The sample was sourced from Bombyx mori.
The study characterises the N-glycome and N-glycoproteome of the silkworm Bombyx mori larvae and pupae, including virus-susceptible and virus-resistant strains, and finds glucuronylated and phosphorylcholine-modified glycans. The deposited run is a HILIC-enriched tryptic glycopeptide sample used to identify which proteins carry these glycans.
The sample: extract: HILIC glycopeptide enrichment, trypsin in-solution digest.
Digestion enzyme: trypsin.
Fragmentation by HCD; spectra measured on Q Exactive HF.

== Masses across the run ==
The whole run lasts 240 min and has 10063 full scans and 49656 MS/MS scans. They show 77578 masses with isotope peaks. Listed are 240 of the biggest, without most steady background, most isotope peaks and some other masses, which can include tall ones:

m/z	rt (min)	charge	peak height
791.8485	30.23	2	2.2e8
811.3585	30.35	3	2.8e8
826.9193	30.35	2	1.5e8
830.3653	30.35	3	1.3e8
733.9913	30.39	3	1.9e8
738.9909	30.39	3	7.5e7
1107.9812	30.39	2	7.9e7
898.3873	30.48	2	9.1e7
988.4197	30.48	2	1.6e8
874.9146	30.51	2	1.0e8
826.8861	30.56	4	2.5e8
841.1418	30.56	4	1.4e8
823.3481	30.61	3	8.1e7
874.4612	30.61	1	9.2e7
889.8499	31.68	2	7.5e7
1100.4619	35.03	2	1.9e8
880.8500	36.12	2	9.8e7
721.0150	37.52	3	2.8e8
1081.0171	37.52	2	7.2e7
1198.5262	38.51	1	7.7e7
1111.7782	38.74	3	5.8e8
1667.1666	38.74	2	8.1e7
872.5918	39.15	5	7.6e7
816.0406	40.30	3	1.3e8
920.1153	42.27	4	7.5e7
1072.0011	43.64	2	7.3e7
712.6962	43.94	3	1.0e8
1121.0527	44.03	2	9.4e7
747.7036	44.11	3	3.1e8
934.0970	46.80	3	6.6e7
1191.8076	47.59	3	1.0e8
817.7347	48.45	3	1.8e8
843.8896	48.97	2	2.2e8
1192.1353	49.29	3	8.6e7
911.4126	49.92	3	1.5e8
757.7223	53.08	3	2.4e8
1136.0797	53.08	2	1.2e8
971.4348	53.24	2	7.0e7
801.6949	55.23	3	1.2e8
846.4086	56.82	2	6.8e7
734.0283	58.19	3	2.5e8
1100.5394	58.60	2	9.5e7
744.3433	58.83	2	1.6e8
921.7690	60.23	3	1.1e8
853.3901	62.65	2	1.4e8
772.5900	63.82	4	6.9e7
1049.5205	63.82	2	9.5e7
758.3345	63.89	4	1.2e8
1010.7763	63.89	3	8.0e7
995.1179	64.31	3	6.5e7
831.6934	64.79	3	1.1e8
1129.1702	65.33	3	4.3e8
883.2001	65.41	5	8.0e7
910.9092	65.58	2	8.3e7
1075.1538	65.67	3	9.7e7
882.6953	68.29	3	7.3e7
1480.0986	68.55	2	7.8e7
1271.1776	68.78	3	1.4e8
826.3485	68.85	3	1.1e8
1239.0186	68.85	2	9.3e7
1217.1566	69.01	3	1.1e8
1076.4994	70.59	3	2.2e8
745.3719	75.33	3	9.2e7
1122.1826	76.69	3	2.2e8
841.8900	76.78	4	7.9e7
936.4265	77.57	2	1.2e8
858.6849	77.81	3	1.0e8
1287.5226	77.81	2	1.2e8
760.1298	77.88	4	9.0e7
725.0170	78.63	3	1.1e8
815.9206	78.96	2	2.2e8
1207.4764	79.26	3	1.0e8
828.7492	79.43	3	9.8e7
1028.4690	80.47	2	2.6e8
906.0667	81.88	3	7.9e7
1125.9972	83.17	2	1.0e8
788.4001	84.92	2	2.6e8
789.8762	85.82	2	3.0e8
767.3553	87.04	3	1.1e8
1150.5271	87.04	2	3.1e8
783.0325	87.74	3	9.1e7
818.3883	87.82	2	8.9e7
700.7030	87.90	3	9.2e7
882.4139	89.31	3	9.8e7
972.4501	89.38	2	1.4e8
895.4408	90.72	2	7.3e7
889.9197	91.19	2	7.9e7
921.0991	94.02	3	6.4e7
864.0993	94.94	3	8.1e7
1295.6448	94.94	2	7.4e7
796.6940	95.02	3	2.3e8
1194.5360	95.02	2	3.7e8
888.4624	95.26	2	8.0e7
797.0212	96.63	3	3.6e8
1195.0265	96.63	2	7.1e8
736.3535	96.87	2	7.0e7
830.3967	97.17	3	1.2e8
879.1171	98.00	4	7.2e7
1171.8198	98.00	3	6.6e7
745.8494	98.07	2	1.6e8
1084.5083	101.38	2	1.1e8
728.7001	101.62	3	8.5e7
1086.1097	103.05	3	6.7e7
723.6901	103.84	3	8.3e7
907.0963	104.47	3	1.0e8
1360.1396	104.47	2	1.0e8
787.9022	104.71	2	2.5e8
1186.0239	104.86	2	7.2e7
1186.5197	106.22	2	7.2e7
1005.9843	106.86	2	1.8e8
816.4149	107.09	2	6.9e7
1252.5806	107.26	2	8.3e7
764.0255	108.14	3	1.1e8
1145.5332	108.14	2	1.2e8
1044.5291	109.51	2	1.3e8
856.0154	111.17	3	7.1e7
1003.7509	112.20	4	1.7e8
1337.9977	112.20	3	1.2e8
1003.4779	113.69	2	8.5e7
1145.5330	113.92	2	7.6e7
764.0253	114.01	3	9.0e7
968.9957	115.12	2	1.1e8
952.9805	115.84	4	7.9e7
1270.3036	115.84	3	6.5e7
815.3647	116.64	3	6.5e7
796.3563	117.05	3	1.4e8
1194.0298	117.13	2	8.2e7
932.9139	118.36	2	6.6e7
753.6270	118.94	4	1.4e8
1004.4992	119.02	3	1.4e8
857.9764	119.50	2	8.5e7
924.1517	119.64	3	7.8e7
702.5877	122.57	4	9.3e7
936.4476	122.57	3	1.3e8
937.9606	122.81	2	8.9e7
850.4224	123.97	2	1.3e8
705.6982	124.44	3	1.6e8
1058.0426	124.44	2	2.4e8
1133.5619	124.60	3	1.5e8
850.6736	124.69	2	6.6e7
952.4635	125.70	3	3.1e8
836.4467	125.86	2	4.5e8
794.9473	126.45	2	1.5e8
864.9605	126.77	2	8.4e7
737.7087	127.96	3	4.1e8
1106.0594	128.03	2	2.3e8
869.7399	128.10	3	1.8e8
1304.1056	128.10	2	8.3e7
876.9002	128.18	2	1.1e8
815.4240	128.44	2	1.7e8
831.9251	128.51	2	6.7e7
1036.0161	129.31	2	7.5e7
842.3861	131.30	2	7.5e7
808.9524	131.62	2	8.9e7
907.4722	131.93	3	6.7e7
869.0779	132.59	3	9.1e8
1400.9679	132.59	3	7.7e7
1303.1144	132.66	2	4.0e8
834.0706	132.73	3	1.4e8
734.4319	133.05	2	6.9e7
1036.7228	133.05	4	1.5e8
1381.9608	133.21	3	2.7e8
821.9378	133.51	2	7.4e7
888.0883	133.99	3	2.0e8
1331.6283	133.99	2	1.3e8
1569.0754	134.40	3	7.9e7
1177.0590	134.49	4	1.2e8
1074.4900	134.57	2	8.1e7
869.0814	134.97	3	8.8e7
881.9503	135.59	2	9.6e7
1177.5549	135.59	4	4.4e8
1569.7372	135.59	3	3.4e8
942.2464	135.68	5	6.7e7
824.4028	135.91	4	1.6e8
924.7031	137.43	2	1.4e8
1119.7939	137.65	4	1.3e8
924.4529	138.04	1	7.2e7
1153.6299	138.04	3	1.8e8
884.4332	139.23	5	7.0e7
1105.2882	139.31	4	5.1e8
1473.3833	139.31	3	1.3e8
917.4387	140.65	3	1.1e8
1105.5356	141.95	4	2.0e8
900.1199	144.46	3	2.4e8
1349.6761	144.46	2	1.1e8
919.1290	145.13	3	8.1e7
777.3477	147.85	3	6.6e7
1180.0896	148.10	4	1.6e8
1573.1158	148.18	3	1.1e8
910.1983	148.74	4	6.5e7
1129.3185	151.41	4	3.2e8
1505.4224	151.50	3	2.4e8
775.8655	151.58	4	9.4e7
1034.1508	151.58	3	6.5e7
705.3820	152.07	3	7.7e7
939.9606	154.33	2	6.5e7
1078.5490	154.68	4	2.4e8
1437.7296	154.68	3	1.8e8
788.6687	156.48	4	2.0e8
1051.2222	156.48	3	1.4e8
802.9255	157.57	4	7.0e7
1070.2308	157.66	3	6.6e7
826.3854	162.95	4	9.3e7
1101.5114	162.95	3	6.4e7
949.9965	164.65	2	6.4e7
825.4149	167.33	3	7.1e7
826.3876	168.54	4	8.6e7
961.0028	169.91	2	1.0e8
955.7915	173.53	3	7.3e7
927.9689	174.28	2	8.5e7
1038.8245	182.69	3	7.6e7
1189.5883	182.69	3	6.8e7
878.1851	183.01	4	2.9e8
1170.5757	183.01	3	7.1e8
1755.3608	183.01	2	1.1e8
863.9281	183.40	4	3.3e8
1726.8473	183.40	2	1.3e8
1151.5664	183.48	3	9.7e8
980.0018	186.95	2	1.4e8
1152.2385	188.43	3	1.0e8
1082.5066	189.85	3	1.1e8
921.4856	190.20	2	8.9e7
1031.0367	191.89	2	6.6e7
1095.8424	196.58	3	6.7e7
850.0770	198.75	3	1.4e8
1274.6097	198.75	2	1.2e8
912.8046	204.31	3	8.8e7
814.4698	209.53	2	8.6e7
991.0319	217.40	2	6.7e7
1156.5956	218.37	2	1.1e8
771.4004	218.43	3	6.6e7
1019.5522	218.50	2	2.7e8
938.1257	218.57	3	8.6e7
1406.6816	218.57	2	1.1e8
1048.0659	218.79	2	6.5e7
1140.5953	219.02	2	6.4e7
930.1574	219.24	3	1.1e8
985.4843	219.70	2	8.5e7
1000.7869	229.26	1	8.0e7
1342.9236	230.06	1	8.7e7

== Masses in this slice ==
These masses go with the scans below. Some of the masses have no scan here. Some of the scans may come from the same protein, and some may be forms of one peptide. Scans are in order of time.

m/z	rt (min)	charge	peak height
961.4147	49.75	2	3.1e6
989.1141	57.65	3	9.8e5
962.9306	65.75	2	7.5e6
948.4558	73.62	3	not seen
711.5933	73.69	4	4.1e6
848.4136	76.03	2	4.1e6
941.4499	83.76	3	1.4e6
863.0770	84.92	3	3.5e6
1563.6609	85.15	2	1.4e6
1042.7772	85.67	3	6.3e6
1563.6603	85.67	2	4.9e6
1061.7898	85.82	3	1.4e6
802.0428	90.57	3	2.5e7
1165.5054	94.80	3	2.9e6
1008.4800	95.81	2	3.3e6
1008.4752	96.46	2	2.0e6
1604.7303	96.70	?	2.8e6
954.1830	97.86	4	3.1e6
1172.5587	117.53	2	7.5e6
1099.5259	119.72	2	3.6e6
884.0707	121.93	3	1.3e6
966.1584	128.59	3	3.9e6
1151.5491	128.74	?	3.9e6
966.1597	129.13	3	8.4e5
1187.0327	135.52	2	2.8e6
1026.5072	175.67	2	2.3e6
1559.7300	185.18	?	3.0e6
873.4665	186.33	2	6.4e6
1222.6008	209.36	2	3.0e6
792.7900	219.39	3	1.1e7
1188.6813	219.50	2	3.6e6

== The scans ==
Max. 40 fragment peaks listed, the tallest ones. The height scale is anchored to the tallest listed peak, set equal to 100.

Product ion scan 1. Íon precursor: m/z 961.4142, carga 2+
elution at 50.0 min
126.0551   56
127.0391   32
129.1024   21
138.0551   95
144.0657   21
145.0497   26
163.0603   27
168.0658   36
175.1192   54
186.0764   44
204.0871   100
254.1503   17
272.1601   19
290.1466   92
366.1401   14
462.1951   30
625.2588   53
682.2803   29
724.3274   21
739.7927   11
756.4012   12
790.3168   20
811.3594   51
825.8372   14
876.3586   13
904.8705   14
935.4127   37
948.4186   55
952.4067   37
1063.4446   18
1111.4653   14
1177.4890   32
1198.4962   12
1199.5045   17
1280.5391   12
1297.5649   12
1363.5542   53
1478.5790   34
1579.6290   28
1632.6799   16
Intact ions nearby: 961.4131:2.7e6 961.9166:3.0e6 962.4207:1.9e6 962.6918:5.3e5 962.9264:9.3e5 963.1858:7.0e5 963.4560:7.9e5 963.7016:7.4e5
Peak identities: y1 (175.12) | b3-18 (254.15) | b3 (272.16) | y2 (290.15) | y4 (462.20) | y5 (625.26) | y12^2 (682.28) | y6 (724.33) | y13^2 (739.79) | y14^2 (790.32) | y7 (811.36) | y15^2 (825.84) | y16^2 (876.36) | y17^2 (904.87) | y8 (948.42) | precursor-18^2 (952.41) | y9 (1063.44) | b11 (1111.47) | y10 (1177.49) | b12 (1198.50) | b12 13C (1199.50) | b13-17 (1280.54) | b13 (1297.56) | y12 (1363.55) | y13 (1478.58) | y14 (1579.63) | b16 (1632.68)
Proposed peptide: LGTATDGENDHSVYGDDR - 99%
Source protein: 30K protein 8 (100146102, H9J4M4)

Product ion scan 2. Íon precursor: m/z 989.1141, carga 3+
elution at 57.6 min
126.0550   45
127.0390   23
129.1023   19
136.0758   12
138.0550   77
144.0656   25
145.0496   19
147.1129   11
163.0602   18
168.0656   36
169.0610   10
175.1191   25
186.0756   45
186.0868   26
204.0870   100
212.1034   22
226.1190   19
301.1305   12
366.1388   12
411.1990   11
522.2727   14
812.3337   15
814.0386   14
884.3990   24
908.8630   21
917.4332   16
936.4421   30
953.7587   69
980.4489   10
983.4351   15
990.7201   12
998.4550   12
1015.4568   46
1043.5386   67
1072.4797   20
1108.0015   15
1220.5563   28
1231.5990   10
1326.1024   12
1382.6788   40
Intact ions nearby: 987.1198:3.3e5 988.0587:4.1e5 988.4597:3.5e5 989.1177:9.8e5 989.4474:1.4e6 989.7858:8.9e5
Peak identities: b2-17 (169.06) | y1 (175.12) | b2 (186.09) | NPQA internal (411.20) | y25^3 (884.40) | y8 (917.43) | precursor-17^3 (983.44) | y19^2 (1015.46) | y20^2 (1072.48) | y21^2 (1108.00) | y23^2 (1220.56) | y11 (1231.60) | y25^2 (1326.10)
Proposed peptide: GQEPNPQANPSNNDEAAGEKAENAEIDR - 90%
Source protein: Midasin (A0A8R2C839)

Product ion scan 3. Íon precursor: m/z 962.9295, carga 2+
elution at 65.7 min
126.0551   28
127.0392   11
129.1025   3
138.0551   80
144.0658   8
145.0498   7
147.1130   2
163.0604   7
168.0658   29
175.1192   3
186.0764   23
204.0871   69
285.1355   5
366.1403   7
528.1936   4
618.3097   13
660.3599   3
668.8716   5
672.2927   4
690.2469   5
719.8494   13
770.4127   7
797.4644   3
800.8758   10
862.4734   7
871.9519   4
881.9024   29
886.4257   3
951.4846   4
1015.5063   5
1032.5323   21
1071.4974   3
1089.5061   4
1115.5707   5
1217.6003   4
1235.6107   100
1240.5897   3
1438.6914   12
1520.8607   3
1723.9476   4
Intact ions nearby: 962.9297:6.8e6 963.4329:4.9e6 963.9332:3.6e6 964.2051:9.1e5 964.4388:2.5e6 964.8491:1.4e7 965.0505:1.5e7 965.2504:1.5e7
Peak identities: y1-18 (129.10) | HexNAc fragment oxonium (138.06) | HexNAc fragment oxonium (144.07) | y1 (147.11) | HexNAc-2H2O oxonium (168.07) | HexNAc-H2O oxonium (186.08) | HexNAc oxonium (204.09) | b2 (285.14) | HexHexNAc oxonium (366.14) | Hex2HexNAc oxonium (528.19) | Y1^2 (618.31) | b5 (672.29) | Y2^2 (719.85) | Y3^2 (800.88) | Y4^2 (881.90) | b7 (886.43) | Y0 (1032.53) | Y1 (1235.61) | Y2 (1438.69)
Proposed peptide: FHC(+57.02)N(+892.32)LTIK - 90%
Source protein: Juvenile hormone binding protein (101736376, A0A8R2AR89)

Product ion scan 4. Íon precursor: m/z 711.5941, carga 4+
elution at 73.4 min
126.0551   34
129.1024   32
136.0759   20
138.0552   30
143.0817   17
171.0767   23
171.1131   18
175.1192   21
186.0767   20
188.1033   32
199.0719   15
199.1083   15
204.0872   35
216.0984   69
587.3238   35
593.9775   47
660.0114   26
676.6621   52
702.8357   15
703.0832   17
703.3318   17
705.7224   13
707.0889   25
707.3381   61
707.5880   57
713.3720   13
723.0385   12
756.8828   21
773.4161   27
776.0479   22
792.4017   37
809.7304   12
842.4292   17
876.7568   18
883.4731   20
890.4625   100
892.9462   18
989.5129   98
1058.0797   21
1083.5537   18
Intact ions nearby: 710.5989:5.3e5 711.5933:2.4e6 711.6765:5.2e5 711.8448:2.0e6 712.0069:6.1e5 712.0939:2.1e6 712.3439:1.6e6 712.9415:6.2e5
Peak identities: Y immonium (136.08) | VA internal (171.11) | y1 (175.12) | a2 (188.10) | b2-17 (199.07) | TP internal (199.11) | b2 (216.10) | y10^2 (587.32) | y16^3 (593.98) | y18^3 (660.01) | precursor-18^4 (707.09) | precursor-17^4 (707.34) | precursor-17^4 13C (707.59) | y12^2 (713.37) | y13^2 (756.88) | y21^3 (776.05) | y14^2 (792.40) | y22^3 (809.73) | y24^3 (876.76) | y16^2 (890.46) | y18^2 (989.51) | y20^2 (1083.55)
Proposed peptide: NTSNTC(+57.02)STPTPVASHDTPYRPPSSLR - 90%
Source protein: Uncharacterized protein (A0A8R2DKM9)

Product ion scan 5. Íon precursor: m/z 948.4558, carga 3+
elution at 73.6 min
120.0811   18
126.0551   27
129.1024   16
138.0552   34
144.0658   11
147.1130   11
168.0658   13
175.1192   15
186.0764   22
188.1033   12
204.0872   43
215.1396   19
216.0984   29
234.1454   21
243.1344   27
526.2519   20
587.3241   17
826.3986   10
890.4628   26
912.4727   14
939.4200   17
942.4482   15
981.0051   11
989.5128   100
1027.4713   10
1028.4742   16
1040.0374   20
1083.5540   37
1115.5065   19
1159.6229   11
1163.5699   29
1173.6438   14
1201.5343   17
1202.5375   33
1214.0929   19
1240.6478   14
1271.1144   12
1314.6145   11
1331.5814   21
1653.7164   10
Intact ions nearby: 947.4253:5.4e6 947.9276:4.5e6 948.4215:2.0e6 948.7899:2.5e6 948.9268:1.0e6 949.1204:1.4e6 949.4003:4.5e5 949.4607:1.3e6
The same neutral mass as scan 4, in a different charge state and at about the same time. The peaks in common include scan 4's b2, y1, y10^2, y16^2, y18^2 and y20^2.
Peak identities: y1 (175.12) | a2 (188.10) | b2 (216.10) | y10^2 (587.32) | y16^2 (890.46) | precursor-18^3 (942.45) | y18-17^2 (981.01) | y18^2 (989.51) | y19^2 (1040.04) | y20^2 (1083.55) | y21^2 (1163.57) | y10 (1173.64) | y22^2 (1214.09) | y23^2 (1271.11) | b13 (1331.58)
Proposed peptide: NTSNTC(+57.02)STPTPVASHDTPYRPPSSLR - 90%
Source protein: Uncharacterized protein (A0A8R2DKM9)
Probably mixed in: LESSFESSSNGGSVYESK, 2+, precursor 947.43. Ions: y1 (147.11) | y2 (234.15) | b2 (243.13) | y4 (526.25) | y8 (826.40) | y10 (1027.47) | y12 (1201.53)

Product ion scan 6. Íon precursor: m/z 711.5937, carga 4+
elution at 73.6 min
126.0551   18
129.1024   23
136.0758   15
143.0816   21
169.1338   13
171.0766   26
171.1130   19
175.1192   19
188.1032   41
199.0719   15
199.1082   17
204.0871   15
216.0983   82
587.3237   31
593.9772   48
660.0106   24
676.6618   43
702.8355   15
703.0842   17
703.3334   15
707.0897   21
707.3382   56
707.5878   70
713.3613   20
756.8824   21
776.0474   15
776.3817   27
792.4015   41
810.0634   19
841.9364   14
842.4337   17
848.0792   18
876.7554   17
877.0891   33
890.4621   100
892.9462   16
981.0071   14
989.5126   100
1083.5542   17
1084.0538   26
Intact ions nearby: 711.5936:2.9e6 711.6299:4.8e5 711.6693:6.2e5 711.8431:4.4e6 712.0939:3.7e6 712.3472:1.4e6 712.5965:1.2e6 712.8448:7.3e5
The same neutral mass as scan 5, at another charge and at about the same time. Shared peaks include that scan's b2, y1, y10^2, y16^2, y18^2 and y20^2.
Peak identities: Y immonium (136.08) | VA internal (171.11) | y1 (175.12) | a2 (188.10) | b2-17 (199.07) | TP internal (199.11) | b2 (216.10) | y10^2 (587.32) | y16^3 (593.98) | y18^3 (660.01) | precursor-18^4 (707.09) | precursor-17^4 (707.34) | precursor-17^4 13C (707.59) | y12^2 (713.36) | y13^2 (756.88) | y21^3 (776.05) | y21^3 13C (776.38) | y14^2 (792.40) | y15^2 (841.94) | y15^2 13C (842.43) | y24^3 (876.76) | y24^3 13C (877.09) | y16^2 (890.46) | y18-17^2 (981.01) | y18^2 (989.51) | y20^2 (1083.55) | y20^2 13C (1084.05)
Proposed peptide: NTSNTC(+57.02)STPTPVASHDTPYRPPSSLR - 90%
Source protein: Uncharacterized protein (A0A8R2DKM9)

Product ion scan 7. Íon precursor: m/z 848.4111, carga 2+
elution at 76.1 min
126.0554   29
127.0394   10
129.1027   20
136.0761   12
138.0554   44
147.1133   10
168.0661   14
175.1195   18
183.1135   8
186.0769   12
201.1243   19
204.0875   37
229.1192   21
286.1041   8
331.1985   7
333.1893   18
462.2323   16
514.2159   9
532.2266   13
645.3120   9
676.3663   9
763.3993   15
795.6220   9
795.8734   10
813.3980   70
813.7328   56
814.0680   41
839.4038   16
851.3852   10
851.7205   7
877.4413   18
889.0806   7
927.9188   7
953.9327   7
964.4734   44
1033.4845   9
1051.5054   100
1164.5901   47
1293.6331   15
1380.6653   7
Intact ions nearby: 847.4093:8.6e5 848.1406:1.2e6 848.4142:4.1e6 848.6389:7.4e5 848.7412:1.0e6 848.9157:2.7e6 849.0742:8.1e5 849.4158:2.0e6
Peak identities: y1 (175.12) | a2 (201.12) | b2 (229.12) | y3 (333.19) | y4 (462.23) | b5-18 (514.22) | b5 (532.23) | b6 (645.31) | y6 (676.37) | y7 (763.40) | precursor-18^2 (839.40) | y8 (877.44) | y9 (964.47) | y10 (1051.51) | y11 (1164.59) | y12 (1293.63) | y13 (1380.67)
Proposed peptide: LDSSELSSNSTIEGTR - 99%
Source protein: Proteasome activator complex subunit 3 (A0A8R2QZV7)

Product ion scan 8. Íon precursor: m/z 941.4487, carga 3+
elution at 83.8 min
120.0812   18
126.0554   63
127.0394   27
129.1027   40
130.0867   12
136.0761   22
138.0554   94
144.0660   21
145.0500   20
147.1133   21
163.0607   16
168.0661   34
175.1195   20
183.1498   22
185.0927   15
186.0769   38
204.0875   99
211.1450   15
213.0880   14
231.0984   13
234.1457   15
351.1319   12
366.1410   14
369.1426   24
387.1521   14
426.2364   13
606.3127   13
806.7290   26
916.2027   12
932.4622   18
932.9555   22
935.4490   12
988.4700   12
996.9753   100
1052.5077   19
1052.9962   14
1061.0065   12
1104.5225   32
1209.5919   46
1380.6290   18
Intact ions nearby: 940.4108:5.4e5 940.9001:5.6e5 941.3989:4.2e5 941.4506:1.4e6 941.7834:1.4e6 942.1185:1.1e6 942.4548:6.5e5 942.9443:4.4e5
Peak identities: y1-18 (129.10) | y1-17 (130.09) | y1 (147.11) | b2-18 (213.09) | b2 (231.10) | y2 (234.15) | b4-18 (387.15) | PLSQ internal (426.24) | y6 (606.31) | precursor-18^3 (935.45) | y19-17^2 (988.47) | y19^2 (996.98) | y20^2 (1061.01) | y21^2 (1104.52) | y23^2 (1209.59) | y13 (1380.63)
Proposed peptide: ETSSPLSQPTIDSVNTSNDKDSGVESK - 90%
Source protein: Eukaryotic translation initiation factor 4E transporter-like (A0A8R2QZT8)

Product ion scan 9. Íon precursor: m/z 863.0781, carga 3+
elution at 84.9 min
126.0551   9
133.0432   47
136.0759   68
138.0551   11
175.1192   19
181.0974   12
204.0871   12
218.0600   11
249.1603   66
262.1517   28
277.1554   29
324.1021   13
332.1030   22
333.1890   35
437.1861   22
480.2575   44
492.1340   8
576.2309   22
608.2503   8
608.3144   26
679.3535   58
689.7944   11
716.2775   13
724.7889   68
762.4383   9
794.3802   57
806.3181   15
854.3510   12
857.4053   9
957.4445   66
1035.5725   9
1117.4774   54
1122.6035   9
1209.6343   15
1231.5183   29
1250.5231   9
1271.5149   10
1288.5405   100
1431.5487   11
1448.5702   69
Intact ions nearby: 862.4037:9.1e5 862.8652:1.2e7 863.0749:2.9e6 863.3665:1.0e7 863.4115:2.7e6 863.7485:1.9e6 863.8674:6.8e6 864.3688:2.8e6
Peak identities: b9^2 (576.23) | b11^2 (689.79) | y7 (762.44) | precursor-17^3 (857.41) | y10 (1035.57) | y11 (1122.60) | y12 (1209.63) | b10 (1250.52)
Proposed peptide: VVHRDS(+79.97)FDDVQSSSSVNSTLVTK - 75%
Source protein: Uncharacterized protein (A0A8R2DKM9), if the peptide is right

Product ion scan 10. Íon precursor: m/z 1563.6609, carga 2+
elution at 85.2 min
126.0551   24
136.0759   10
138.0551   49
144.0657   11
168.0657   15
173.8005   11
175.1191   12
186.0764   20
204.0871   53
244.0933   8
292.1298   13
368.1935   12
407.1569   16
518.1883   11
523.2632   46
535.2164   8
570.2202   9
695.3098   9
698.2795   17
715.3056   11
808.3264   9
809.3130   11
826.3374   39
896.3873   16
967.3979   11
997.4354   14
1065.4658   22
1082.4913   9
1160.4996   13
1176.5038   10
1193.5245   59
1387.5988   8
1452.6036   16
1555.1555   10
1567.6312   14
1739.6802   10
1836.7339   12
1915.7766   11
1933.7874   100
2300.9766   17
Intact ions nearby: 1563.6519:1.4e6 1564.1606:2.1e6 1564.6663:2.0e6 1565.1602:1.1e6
Peak identities: Y immonium (136.08) | y1 (175.12) | GGE internal (244.09) | YQ internal (292.13) | QPAA internal (368.19) | b4 (407.16) | y4 (523.26) | b5 (570.22) | y6 (695.31) | b6 (698.28) | b7-18 (808.33) | b7-17 (809.31) | b7 (826.34) | y9 (896.39) | y18^2 (967.40) | y10 (997.44) | b10 (1065.47) | y11 (1160.50) | b11-17 (1176.50) | b11 (1193.52) | y13 (1452.60) | precursor-17^2 (1555.16) | y14 (1567.63) | y16 (1739.68) | y17 (1836.73) | y18-18 (1915.78) | y18 (1933.79) | y22 (2300.98)
Proposed peptide: YGGEYQQPAAQPPGDDYEYTGGSGDGYQR - 99%
Source protein: HnRNPA/B-like 28 (hrp28, B9VS67)

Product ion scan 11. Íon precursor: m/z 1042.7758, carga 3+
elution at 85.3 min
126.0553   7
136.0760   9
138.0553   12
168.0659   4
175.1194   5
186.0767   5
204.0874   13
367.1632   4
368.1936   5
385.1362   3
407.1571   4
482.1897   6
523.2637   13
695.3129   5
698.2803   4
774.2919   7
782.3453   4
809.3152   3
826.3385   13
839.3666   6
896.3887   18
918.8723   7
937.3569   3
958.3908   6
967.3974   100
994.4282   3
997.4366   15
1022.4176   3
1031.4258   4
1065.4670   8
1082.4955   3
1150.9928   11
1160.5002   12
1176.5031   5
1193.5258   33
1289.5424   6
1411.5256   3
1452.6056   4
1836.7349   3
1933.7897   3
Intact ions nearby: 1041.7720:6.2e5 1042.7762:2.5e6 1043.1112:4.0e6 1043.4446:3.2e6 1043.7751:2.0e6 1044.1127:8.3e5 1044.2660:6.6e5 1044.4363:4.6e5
Same neutral mass as scan 10, in a different charge state and at about the same time. Recurring here: that scan's y6, y9, y10, y11, y13, y17, y18 and y18^2.
Peak identities: Y immonium (136.08) | y1 (175.12) | PPGD internal (367.16) | QPAA internal (368.19) | PGDD internal (385.14) | b4 (407.16) | PPGDD internal (482.19) | y4 (523.26) | y6 (695.31) | b6 (698.28) | y7 (782.35) | b7-17 (809.32) | b7 (826.34) | y8 (839.37) | y9 (896.39) | y17^2 (918.87) | y18-18^2 (958.39) | y18^2 (967.40) | b9 (994.43) | y10 (997.44) | y19-18^2 (1022.42) | y19^2 (1031.43) | b10 (1065.47) | y22^2 (1150.99) | y11 (1160.50) | b11-17 (1176.50) | b11 (1193.53) | y12 (1289.54) | y13 (1452.61) | y17 (1836.73) | y18 (1933.79)
Proposed peptide: YGGEYQQPAAQPPGDDYEYTGGSGDGYQR - 99%
Source protein: HnRNPA/B-like 28 (hrp28, B9VS67)

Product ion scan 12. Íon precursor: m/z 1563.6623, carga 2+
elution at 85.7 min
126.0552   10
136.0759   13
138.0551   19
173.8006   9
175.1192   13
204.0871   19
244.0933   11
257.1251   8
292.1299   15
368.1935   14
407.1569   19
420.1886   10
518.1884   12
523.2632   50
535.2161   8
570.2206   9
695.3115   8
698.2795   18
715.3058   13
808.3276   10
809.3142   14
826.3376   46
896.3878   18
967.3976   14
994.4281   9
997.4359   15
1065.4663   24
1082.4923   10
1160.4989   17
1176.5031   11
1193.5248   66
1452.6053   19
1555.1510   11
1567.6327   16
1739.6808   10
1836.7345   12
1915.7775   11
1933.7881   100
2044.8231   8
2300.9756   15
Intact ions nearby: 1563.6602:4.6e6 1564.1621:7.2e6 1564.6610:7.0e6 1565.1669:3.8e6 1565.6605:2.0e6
The same precursor as scan 10. The peaks in common include scan 10's y11, y13, y14, y16, y17, y18, y18^2 and y22.
Peak identities: Y immonium (136.08) | y1 (175.12) | GGE internal (244.09) | QQ internal (257.13) | YQ internal (292.13) | QPAA internal (368.19) | b4 (407.16) | YQQ internal (420.19) | y4 (523.26) | b5 (570.22) | y6 (695.31) | b6 (698.28) | b7-18 (808.33) | b7-17 (809.31) | b7 (826.34) | y9 (896.39) | y18^2 (967.40) | b9 (994.43) | y10 (997.44) | b10 (1065.47) | y11 (1160.50) | b11-17 (1176.50) | b11 (1193.52) | y13 (1452.61) | precursor-17^2 (1555.15) | y14 (1567.63) | y16 (1739.68) | y17 (1836.73) | y18-18 (1915.78) | y18 (1933.79) | y19-17 (2044.82) | y22 (2300.98)
Proposed peptide: YGGEYQQPAAQPPGDDYEYTGGSGDGYQR - 99%
Source protein: HnRNPA/B-like 28 (hrp28, B9VS67)

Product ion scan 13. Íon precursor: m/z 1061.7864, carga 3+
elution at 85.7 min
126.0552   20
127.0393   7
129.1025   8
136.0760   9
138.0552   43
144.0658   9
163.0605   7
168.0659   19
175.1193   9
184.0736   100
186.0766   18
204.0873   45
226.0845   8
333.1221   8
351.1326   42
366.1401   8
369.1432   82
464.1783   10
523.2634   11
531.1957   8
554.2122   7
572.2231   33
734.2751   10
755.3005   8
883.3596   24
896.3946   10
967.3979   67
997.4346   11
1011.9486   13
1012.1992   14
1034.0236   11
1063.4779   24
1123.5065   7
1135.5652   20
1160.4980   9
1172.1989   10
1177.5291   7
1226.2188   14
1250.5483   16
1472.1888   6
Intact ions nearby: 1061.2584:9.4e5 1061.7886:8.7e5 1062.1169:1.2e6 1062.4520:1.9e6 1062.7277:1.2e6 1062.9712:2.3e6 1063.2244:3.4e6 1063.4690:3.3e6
Peak identities: Y immonium (136.08) | y1 (175.12) | b4 (464.18) | y4 (523.26) | b6 (755.30) | b7 (883.36) | y9 (896.39) | y18^2 (967.40) | y10 (997.43) | y11 (1160.50) | b11 (1250.55)
Proposed peptide: (+57.02)-YGGEYQQPAAQPPGDDYEYTGGSGDGYQR - 30%
Source protein: HnRNPA/B-like 28 (hrp28, B9VS67), if the peptide is right

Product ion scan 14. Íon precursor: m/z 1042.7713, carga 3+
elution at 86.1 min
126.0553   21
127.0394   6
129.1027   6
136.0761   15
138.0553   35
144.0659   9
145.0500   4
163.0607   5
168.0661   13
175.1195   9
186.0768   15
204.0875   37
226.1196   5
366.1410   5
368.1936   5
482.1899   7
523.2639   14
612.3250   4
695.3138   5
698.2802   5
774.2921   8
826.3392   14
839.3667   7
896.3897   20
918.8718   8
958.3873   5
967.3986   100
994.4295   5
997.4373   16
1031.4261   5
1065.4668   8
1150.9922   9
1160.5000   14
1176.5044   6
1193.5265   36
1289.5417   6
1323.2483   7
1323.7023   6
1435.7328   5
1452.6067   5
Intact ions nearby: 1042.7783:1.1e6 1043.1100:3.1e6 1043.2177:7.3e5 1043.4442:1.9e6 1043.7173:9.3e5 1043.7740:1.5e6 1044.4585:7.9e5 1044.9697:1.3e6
The same precursor as scan 11. The peaks in common include that scan's y10, y11, y12, y13, y17^2, y18^2, y19^2 and y22^2.
Peak identities: Y immonium (136.08) | y1 (175.12) | QP internal (226.12) | QPAA internal (368.19) | PPGDD internal (482.19) | y4 (523.26) | y6 (695.31) | b6 (698.28) | b7 (826.34) | y8 (839.37) | y9 (896.39) | y17^2 (918.87) | y18-18^2 (958.39) | y18^2 (967.40) | b9 (994.43) | y10 (997.44) | y19^2 (1031.43) | b10 (1065.47) | y22^2 (1150.99) | y11 (1160.50) | b11-17 (1176.50) | b11 (1193.53) | y12 (1289.54) | y13 (1452.61)
Proposed peptide: YGGEYQQPAAQPPGDDYEYTGGSGDGYQR - 99%
Source protein: HnRNPA/B-like 28 (hrp28, B9VS67)

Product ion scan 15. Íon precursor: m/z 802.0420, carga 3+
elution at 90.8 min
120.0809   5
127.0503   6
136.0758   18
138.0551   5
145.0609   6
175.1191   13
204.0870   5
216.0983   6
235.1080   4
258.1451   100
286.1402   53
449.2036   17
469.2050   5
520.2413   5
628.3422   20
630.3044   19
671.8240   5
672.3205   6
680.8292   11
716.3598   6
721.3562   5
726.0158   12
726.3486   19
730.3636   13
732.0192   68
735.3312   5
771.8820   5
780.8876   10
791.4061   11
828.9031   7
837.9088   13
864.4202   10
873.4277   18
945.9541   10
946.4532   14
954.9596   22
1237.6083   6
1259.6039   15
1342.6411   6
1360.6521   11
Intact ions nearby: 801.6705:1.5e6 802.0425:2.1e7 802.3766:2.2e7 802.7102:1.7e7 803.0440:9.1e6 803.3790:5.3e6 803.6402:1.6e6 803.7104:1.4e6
Peak identities: none made
Proposed peptide: not identified

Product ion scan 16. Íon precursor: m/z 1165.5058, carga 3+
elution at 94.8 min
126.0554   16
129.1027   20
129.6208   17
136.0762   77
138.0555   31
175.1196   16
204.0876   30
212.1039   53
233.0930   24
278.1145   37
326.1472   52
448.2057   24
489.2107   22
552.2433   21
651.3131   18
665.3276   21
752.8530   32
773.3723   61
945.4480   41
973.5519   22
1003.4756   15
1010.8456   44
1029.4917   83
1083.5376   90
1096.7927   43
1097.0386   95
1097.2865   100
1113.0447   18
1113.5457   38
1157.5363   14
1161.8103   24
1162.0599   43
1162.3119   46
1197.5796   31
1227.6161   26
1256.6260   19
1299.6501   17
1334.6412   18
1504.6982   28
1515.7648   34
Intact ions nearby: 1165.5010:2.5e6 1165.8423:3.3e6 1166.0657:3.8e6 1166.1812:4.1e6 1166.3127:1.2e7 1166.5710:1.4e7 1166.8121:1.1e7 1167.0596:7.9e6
Peak identities: y1-18 (129.10) | y4 (448.21) | y13^2 (752.85) | y9 (1003.48) | y13 (1504.70)
Proposed peptide: GTSDNVETNDEQAKDEDAAPFEQAQEQVGEDK - 60%
Source protein: Midasin (A0A8R2C839), if the peptide is right

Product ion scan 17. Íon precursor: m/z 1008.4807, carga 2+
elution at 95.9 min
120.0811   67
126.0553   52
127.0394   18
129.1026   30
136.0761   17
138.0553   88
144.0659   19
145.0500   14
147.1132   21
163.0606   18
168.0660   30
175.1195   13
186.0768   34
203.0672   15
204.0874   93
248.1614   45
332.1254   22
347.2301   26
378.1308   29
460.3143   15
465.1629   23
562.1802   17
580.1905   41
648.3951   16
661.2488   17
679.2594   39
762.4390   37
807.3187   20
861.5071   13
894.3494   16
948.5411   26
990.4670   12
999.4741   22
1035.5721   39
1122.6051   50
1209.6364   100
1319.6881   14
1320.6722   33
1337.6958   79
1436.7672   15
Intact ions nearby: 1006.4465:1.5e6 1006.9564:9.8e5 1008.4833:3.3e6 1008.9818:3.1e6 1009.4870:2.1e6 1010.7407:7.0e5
Peak identities: F immonium (120.08) | y1-18 (129.10) | y1 (147.11) | b2 (203.07) | y2 (248.16) | b3-18 (332.13) | y3 (347.23) | FDD internal (378.13) | y4 (460.31) | b4 (465.16) | b5-18 (562.18) | b5 (580.19) | y6 (648.40) | b6-18 (661.25) | b6 (679.26) | y7 (762.44) | b7 (807.32) | y8 (861.51) | b8 (894.35) | y9 (948.54) | precursor-18^2 (999.47) | y10 (1035.57) | y11 (1122.61) | y12 (1209.64) | y13-18 (1319.69) | y13-17 (1320.67) | y13 (1337.70) | y14 (1436.77)
Proposed peptide: DSFDDVQSSSSVNSTLVTK - 99%
Source protein: Uncharacterized protein (A0A8R2DKM9)

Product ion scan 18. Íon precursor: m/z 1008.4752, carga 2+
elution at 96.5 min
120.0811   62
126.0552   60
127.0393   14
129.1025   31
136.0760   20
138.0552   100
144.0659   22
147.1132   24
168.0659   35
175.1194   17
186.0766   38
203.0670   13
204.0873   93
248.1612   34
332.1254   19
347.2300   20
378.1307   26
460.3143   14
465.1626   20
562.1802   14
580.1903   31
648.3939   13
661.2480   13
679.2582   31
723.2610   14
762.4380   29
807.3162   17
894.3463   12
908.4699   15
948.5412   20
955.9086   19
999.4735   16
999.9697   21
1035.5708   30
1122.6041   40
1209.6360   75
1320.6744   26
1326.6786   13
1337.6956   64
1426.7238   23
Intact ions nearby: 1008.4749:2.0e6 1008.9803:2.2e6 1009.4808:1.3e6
The same precursor as scan 17. Shared peaks include that scan's y4, y6, y7, y9, y10, y11, y12 and y13.
Peak identities: F immonium (120.08) | y1-18 (129.10) | y1 (147.11) | b2 (203.07) | y2 (248.16) | b3-18 (332.13) | y3 (347.23) | FDD internal (378.13) | y4 (460.31) | b4 (465.16) | b5-18 (562.18) | b5 (580.19) | y6 (648.39) | b6-18 (661.25) | b6 (679.26) | y7 (762.44) | b7 (807.32) | b8 (894.35) | y9 (948.54) | precursor-18^2 (999.47) | precursor-17^2 (999.97) | y10 (1035.57) | y11 (1122.60) | y12 (1209.64) | y13-17 (1320.67) | y13 (1337.70)
Proposed peptide: DSFDDVQSSSSVNSTLVTK - 99%
Source protein: Uncharacterized protein (A0A8R2DKM9)

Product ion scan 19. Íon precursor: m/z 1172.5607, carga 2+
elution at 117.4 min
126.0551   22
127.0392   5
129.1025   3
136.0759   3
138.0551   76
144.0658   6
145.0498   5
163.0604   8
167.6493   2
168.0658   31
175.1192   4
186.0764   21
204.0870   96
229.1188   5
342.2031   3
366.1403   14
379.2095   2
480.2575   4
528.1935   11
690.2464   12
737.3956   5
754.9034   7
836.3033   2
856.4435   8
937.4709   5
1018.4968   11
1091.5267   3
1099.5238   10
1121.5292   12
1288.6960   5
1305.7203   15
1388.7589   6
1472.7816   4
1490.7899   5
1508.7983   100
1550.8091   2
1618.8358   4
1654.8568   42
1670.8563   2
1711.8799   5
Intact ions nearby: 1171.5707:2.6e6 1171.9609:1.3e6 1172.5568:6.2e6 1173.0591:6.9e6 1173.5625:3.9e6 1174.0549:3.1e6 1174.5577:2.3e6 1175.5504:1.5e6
Peak identities: HexNAc fragment oxonium (138.06) | HexNAc fragment oxonium (144.07) | HexNAc-2H2O oxonium (168.07) | y1 (175.12) | HexNAc-H2O oxonium (186.08) | HexNAc oxonium (204.09) | b2 (229.12) | b3 (342.20) | HexHexNAc oxonium (366.14) | y3 (379.21) | y4 (480.26) | Hex2HexNAc oxonium (528.19) | y7 (737.40) | Y1^2 (754.90) | Y2^2 (856.44) | Y3^2 (937.47) | Y4^2 (1018.50) | Y5^2 (1099.52) | Y0 (1305.72) | Y1 (1508.80) | Y1+Fuc (1654.86) | Y2 (1711.88)
Proposed peptide: VELLNGTVTGFR plus an N-glycan near 1038 Da; its composition is open - 90%
Source protein: Juvenile hormone binding protein (101736376, A0A8R2AR89)

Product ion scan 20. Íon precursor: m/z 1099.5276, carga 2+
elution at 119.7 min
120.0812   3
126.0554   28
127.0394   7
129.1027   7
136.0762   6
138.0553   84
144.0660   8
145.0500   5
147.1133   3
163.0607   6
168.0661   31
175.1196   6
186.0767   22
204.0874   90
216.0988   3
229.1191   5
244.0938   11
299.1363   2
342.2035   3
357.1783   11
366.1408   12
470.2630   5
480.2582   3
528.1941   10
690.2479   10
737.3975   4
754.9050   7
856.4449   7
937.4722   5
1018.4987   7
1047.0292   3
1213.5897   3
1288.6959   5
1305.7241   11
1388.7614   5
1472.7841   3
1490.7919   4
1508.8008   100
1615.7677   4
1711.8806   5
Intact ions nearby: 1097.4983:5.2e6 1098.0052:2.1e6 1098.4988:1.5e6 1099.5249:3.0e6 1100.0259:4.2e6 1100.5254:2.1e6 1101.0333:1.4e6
Peak identities: F immonium (120.08) | HexNAc fragment oxonium (138.06) | HexNAc fragment oxonium (144.07) | HexNAc-2H2O oxonium (168.07) | y1 (175.12) | HexNAc-H2O oxonium (186.08) | HexNAc oxonium (204.09) | b2 (229.12) | b3 (342.20) | HexHexNAc oxonium (366.14) | ELLN internal (470.26) | y4 (480.26) | Hex2HexNAc oxonium (528.19) | y7 (737.40) | Y1^2 (754.91) | Y2^2 (856.44) | Y3^2 (937.47) | Y4^2 (1018.50) | Y0 (1305.72) | Y1 (1508.80) | Y2 (1711.88)
Proposed peptide: VELLN(+892.32)GTVTGFR - 90%
Source protein: Juvenile hormone binding protein (101736376, A0A8R2AR89)

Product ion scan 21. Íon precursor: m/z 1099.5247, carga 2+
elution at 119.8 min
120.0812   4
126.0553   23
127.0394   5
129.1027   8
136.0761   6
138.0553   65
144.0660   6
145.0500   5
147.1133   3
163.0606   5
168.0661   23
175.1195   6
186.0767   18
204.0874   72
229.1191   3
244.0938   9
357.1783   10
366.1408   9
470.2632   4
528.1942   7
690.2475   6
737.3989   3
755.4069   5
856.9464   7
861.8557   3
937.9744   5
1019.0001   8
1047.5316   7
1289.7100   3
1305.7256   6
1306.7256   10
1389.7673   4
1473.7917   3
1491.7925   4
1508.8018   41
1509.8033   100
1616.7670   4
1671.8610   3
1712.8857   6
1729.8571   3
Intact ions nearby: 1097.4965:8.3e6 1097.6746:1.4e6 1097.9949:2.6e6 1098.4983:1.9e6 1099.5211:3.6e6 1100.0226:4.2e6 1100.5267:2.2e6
Peak identities: F immonium (120.08) | HexNAc fragment oxonium (138.06) | HexNAc fragment oxonium (144.07) | HexNAc-2H2O oxonium (168.07) | y1 (175.12) | HexNAc-H2O oxonium (186.08) | HexNAc oxonium (204.09) | b2 (229.12) | HexHexNAc oxonium (366.14) | ELLN internal (470.26) | Hex2HexNAc oxonium (528.19) | y7 (737.40) | Y0 (1305.73) | Y1 (1508.80)
Proposed peptide: VELLN(+892.32)GTVTGFR - 90%
Source protein: Juvenile hormone binding protein (101736376, A0A8R2AR89)

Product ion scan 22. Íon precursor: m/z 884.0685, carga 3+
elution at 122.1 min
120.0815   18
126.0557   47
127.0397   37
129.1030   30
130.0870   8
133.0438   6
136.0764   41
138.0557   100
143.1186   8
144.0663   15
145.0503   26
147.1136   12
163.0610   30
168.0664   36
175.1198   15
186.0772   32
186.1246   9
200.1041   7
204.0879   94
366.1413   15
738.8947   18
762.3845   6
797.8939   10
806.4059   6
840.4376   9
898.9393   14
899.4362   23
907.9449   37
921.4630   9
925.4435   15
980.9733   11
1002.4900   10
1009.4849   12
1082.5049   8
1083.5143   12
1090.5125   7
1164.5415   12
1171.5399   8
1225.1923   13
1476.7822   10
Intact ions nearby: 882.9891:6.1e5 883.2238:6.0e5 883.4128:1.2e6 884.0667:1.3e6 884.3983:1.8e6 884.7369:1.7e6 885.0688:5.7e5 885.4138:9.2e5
Peak identities: none made
Proposed peptide: no peptide assigned

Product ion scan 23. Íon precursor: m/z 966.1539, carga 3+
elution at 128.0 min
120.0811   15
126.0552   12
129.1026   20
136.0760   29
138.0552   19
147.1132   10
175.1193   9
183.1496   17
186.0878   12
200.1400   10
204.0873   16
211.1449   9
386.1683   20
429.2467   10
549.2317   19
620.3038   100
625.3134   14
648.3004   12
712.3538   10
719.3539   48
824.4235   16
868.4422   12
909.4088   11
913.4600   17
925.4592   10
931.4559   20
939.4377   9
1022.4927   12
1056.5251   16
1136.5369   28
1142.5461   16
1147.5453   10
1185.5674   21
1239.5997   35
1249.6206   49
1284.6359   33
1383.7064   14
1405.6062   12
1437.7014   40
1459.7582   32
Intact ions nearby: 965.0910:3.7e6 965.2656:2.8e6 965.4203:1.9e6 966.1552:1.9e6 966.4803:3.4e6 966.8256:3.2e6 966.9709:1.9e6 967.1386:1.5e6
Peak identities: y1-18 (129.10) | y1 (147.11) | IP-28 internal (183.15) | NA internal (186.09) | a2 (200.14) | IP internal (211.14) | y4 (429.25) | y12^2 (620.30) | b11^2 (625.31) | y14^2 (719.35) | y16^2 (824.42) | b8 (909.41) | b9 (1022.49) | b10 (1136.54) | y11 (1142.55) | y12 (1239.60) | b11 (1249.62) | y14 (1437.70) | b13 (1459.76)
Proposed peptide: NLSDVHQDLNIPIPTPPATSNNEPNAK - 90%
Source protein: Proteasome activator complex subunit 3 (A0A8R2QZV7)

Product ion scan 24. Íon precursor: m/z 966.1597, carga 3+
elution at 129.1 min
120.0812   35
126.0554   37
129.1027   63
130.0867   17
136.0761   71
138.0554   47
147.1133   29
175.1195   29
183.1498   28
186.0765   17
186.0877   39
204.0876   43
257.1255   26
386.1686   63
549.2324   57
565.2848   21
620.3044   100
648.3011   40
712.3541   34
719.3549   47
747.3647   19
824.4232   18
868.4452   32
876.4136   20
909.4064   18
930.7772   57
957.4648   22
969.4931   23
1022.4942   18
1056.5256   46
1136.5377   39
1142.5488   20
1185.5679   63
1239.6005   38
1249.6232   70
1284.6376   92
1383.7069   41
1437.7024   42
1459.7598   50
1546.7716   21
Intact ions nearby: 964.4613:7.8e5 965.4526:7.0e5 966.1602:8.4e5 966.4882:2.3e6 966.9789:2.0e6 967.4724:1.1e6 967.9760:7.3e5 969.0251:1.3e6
The same precursor as scan 23. Recurring here: scan 23's b13, y1, y11, y12, y12^2, y14, y14^2 and y16^2.
Peak identities: y1-18 (129.10) | y1-17 (130.09) | y1 (147.11) | y12^2 (620.30) | y14^2 (719.35) | y16^2 (824.42) | b8 (909.41) | b9 (1022.49) | b10 (1136.54) | y11 (1142.55) | y12 (1239.60) | b11 (1249.62) | y14 (1437.70) | b13 (1459.76)
Proposed peptide: NLSDVHQDLNIPIPTPPATSNNEPNAK - 90%
Source protein: Proteasome activator complex subunit 3 (A0A8R2QZV7)

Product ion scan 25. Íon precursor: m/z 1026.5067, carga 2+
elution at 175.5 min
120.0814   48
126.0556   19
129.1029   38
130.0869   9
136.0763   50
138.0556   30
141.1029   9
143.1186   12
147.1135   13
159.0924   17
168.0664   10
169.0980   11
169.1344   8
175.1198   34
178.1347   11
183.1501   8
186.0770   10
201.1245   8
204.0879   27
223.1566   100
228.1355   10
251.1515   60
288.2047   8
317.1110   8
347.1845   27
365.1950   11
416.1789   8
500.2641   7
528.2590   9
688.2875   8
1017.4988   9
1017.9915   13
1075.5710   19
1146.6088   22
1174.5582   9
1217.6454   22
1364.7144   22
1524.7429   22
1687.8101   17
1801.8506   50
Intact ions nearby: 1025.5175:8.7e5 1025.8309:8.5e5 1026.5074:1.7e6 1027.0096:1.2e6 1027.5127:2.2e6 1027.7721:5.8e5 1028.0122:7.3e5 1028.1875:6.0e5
Peak identities: F immonium (120.08) | Y immonium (136.08) | y1 (175.12) | TV internal (201.12) | a2 (223.16) | IN internal (228.14) | b2 (251.15) | b3-18 (347.18) | b3 (365.20) | a4 (500.26) | b4 (528.26) | b5 (688.29) | precursor-18^2 (1017.50) | precursor-17^2 (1017.99) | y9 (1075.57) | y10 (1146.61) | y11 (1217.65) | y12 (1364.71) | y13 (1524.74) | y14 (1687.81) | y15 (1801.85)
Proposed peptide: HINYC(+57.02)FAASTVEEIIER - 99%
Source protein: 3-hydroxyisobutyryl-CoA hydrolase, mitochondrial (A0A8R2QV38)

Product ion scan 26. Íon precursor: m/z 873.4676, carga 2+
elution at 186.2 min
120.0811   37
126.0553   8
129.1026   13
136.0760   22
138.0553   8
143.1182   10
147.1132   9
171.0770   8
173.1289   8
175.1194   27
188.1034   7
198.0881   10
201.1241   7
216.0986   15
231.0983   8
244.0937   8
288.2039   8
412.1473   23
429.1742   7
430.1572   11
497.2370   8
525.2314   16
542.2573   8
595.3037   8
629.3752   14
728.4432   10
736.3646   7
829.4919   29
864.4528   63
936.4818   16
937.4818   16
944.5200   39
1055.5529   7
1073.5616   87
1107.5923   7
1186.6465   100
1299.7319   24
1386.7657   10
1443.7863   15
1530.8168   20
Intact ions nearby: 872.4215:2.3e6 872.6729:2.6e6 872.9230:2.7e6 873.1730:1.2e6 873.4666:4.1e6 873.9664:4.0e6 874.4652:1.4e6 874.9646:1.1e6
Peak identities: SI-28 internal (173.13) | y1 (175.12) | a2 (188.10) | b2-18 (198.09) | SI internal (201.12) | b2 (216.10) | y2 (288.20) | b5-18 (429.17) | b5-17 (430.16) | b6-18 (542.26) | y5 (629.38) | y6 (728.44) | y7 (829.49) | precursor-18^2 (864.45) | y8 (944.52) | y9-18 (1055.55) | y9 (1073.56) | y10 (1186.65) | y11 (1299.73) | y12 (1386.77) | y13 (1443.79) | y14 (1530.82)
Proposed peptide: QSSGSIIEDTVNNLIR - 99%
Source protein: 30K protein 8 (100146102, H9J4M4)

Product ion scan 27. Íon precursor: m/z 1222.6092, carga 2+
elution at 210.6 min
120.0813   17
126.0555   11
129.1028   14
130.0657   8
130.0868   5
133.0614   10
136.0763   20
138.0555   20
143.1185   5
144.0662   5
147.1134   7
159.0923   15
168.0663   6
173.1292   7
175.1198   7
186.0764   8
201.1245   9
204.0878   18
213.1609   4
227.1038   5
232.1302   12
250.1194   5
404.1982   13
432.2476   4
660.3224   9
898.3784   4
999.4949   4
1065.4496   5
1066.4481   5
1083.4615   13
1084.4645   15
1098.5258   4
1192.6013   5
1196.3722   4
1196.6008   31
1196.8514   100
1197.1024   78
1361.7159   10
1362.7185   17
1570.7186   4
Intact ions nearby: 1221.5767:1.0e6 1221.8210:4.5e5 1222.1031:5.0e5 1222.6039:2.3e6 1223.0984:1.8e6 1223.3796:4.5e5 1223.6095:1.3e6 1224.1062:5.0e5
Peak identities: F immonium (120.08) | y1 (133.06) | Y immonium (136.08) | W immonium (159.09) | y2 (232.13) | y4 (432.25) | b9 (898.38) | b11-18 (1065.45) | b11-18 13C (1066.45) | b11 (1083.46) | b11 13C (1084.46) | y12 (1361.72)
Proposed peptide: AYSSSSSVEGQPELFGWSISIVN - 60%
Source protein: 30K protein 8 (100146102, H9J4M4), if the peptide is right

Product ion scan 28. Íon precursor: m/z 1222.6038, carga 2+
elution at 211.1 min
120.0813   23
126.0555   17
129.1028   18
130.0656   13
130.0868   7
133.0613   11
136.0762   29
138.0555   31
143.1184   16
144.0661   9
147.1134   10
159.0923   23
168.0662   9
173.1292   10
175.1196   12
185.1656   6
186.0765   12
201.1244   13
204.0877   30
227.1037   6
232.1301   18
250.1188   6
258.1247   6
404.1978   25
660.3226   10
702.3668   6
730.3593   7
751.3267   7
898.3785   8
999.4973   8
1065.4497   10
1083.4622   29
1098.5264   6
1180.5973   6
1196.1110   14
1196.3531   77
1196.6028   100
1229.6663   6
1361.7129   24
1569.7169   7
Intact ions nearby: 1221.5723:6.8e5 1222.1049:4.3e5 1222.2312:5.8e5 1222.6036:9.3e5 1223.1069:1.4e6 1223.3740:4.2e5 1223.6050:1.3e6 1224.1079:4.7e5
Peak identities: F immonium (120.08) | y1 (133.06) | Y immonium (136.08) | W immonium (159.09) | y2 (232.13) | PELFGW internal (730.36) | b8-18 (751.33) | b9 (898.38) | b11-18 (1065.45) | b11 (1083.46) | y12 (1361.71) | b15 (1569.72)
Proposed peptide: AYSSSSSVEGQPELFGWSISIVN - 60%
Source protein: 30K protein 8 (100146102, H9J4M4), if the peptide is right

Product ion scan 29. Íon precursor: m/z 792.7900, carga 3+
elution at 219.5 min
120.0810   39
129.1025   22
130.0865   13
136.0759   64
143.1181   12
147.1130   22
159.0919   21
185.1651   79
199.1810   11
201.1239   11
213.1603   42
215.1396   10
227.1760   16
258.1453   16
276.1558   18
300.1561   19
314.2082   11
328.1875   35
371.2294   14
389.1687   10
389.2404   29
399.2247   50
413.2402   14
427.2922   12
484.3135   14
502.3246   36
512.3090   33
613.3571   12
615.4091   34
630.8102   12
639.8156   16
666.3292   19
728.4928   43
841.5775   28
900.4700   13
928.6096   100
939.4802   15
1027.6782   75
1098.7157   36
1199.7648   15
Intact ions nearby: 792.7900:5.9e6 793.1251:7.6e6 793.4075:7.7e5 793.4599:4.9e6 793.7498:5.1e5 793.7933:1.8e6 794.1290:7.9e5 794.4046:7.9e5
Peak identities: y1-18 (129.10) | y1-17 (130.09) | Y immonium (136.08) | y1 (147.11) | a2 (185.17) | LI-28 internal (199.18) | SL internal (201.12) | b2 (213.16) | IT internal (215.14) | LI internal (227.18) | y2-18 (258.15) | y2 (276.16) | DAI internal (300.16) | SLI internal (314.21) | b3 (328.19) | y3-18 (371.23) | TTAD internal (389.17) | y3 (389.24) | b4 (399.22) | SLIL internal (427.29) | y4-18 (484.31) | y4 (502.32) | b5 (512.31) | b6 (613.36) | y5 (615.41) | y6 (728.49) | y7 (841.58) | b9 (900.47) | y8 (928.61) | y9 (1027.68) | y10 (1098.72) | y11 (1199.76)
Proposed peptide: LVDAITTADYNTAVSLILLLEK - 99%
Source protein: 30K protein 8 (100146102, H9J4M4)

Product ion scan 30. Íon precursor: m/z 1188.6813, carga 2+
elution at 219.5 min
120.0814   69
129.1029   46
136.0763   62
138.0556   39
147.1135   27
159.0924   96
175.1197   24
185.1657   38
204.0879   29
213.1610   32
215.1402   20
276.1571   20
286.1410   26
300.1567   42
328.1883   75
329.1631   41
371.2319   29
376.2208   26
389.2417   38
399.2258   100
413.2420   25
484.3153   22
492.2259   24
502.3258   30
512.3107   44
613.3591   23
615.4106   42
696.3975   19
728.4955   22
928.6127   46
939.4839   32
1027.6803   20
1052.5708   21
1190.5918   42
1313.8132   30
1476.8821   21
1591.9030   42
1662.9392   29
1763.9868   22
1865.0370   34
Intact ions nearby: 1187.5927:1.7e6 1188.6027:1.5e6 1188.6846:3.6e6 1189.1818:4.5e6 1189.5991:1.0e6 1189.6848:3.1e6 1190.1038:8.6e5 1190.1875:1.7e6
The same neutral mass as scan 29, in a different charge state and at about the same time. The peaks in common include that scan's y1, y2, y3, y4, y5, y6, y8 and y9.
Peak identities: y1-18 (129.10) | Y immonium (136.08) | y1 (147.11) | a2 (185.17) | b2 (213.16) | IT internal (215.14) | y2 (276.16) | VDA internal (286.14) | DAI internal (300.16) | b3 (328.19) | y3-18 (371.23) | y3 (389.24) | b4 (399.23) | y4-18 (484.32) | y4 (502.33) | b5 (512.31) | b6 (613.36) | y5 (615.41) | b7-18 (696.40) | y6 (728.50) | y8 (928.61) | y9 (1027.68) | y12 (1313.81) | y13 (1476.88) | y14 (1591.90) | y15 (1662.94) | y16 (1763.99) | y17 (1865.04)
Proposed peptide: LVDAITTADYNTAVSLILLLEK - 99%
Source protein: 30K protein 8 (100146102, H9J4M4)

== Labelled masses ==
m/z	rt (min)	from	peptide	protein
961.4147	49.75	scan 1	LGTATDGENDHSVYGDDR	30K protein 8 (H9J4M4)
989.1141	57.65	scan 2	GQEPNPQANPSNNDEAAGEKAENAEIDR	Midasin (A0A8R2C839)
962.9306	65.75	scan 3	FHC(+57.02)N(+892.32)LTIK	Juvenile hormone binding protein (A0A8R2AR89)
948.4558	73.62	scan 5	NTSNTC(+57.02)STPTPVASHDTPYRPPSSLR	Uncharacterized protein (A0A8R2DKM9)
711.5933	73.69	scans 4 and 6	NTSNTC(+57.02)STPTPVASHDTPYRPPSSLR	Uncharacterized protein (A0A8R2DKM9)
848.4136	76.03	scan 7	LDSSELSSNSTIEGTR	Proteasome activator complex subunit 3 (A0A8R2QZV7)
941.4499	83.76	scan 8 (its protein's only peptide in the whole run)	ETSSPLSQPTIDSVNTSNDKDSGVESK	Eukaryotic translation initiation factor 4E transporter-like (A0A8R2QZT8) (rests on one peptide)
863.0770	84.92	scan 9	VVHRDS(+79.97)FDDVQSSSSVNSTLVTK (uncertain)	Uncharacterized protein (A0A8R2DKM9), if the peptide is right
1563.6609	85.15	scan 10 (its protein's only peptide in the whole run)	YGGEYQQPAAQPPGDDYEYTGGSGDGYQR	hrp28 (rests on one peptide)
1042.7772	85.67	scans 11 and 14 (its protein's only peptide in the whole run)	YGGEYQQPAAQPPGDDYEYTGGSGDGYQR	hrp28 (rests on one peptide)
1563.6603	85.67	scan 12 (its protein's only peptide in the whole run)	YGGEYQQPAAQPPGDDYEYTGGSGDGYQR	hrp28 (rests on one peptide)
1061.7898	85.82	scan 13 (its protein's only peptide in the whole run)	(+57.02)-YGGEYQQPAAQPPGDDYEYTGGSGDGYQR (only a guess)	hrp28, if the peptide is right (rests on one peptide)
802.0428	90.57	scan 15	unknown	-
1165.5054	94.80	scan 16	GTSDNVETNDEQAKDEDAAPFEQAQEQVGEDK (uncertain)	Midasin (A0A8R2C839), if the peptide is right
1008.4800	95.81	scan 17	DSFDDVQSSSSVNSTLVTK	Uncharacterized protein (A0A8R2DKM9)
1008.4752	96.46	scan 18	DSFDDVQSSSSVNSTLVTK	Uncharacterized protein (A0A8R2DKM9)
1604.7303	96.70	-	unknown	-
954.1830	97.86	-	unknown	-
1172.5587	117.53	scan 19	VELLNGTVTGFR plus an N-glycan near 1038 Da; its composition is open	Juvenile hormone binding protein (A0A8R2AR89)
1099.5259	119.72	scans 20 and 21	VELLN(+892.32)GTVTGFR	Juvenile hormone binding protein (A0A8R2AR89)
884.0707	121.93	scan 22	unknown	-
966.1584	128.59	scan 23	NLSDVHQDLNIPIPTPPATSNNEPNAK	Proteasome activator complex subunit 3 (A0A8R2QZV7)
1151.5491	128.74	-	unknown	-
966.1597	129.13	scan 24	NLSDVHQDLNIPIPTPPATSNNEPNAK	Proteasome activator complex subunit 3 (A0A8R2QZV7)
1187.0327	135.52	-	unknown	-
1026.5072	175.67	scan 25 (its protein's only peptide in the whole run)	HINYC(+57.02)FAASTVEEIIER	3-hydroxyisobutyryl-CoA hydrolase, mitochondrial (A0A8R2QV38) (rests on one peptide)
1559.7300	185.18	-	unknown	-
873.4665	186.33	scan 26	QSSGSIIEDTVNNLIR	30K protein 8 (H9J4M4)
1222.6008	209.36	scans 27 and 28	AYSSSSSVEGQPELFGWSISIVN (uncertain)	30K protein 8 (H9J4M4), if the peptide is right
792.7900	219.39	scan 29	LVDAITTADYNTAVSLILLLEK	30K protein 8 (H9J4M4)
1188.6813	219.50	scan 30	LVDAITTADYNTAVSLILLLEK	30K protein 8 (H9J4M4)

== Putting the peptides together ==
- Scans 1, 26, 29 and 30: 3 peptides of 30K protein 8 (100146102, H9J4M4). These scans cover residues 36-73 and 177-194 of its 262 residues. Scans 27 and 28 may belong here too.
- Scans 3, 19, 20 and 21: 2 peptides of Juvenile hormone binding protein (101736376, A0A8R2AR89). These scans cover residues 80-91 and 109-116 of its 241 residues.
- Scans 4, 5, 6, 17 and 18: 2 peptides of Uncharacterized protein (A0A8R2DKM9). These scans cover residues 28-46 and 195-220 of its 315 residues. Scan 9 may belong here too.
- Scans 7, 23 and 24: 2 peptides of Proteasome activator complex subunit 3 (A0A8R2QZV7). These scans cover residues 47-73 and 77-92 of its 246 residues.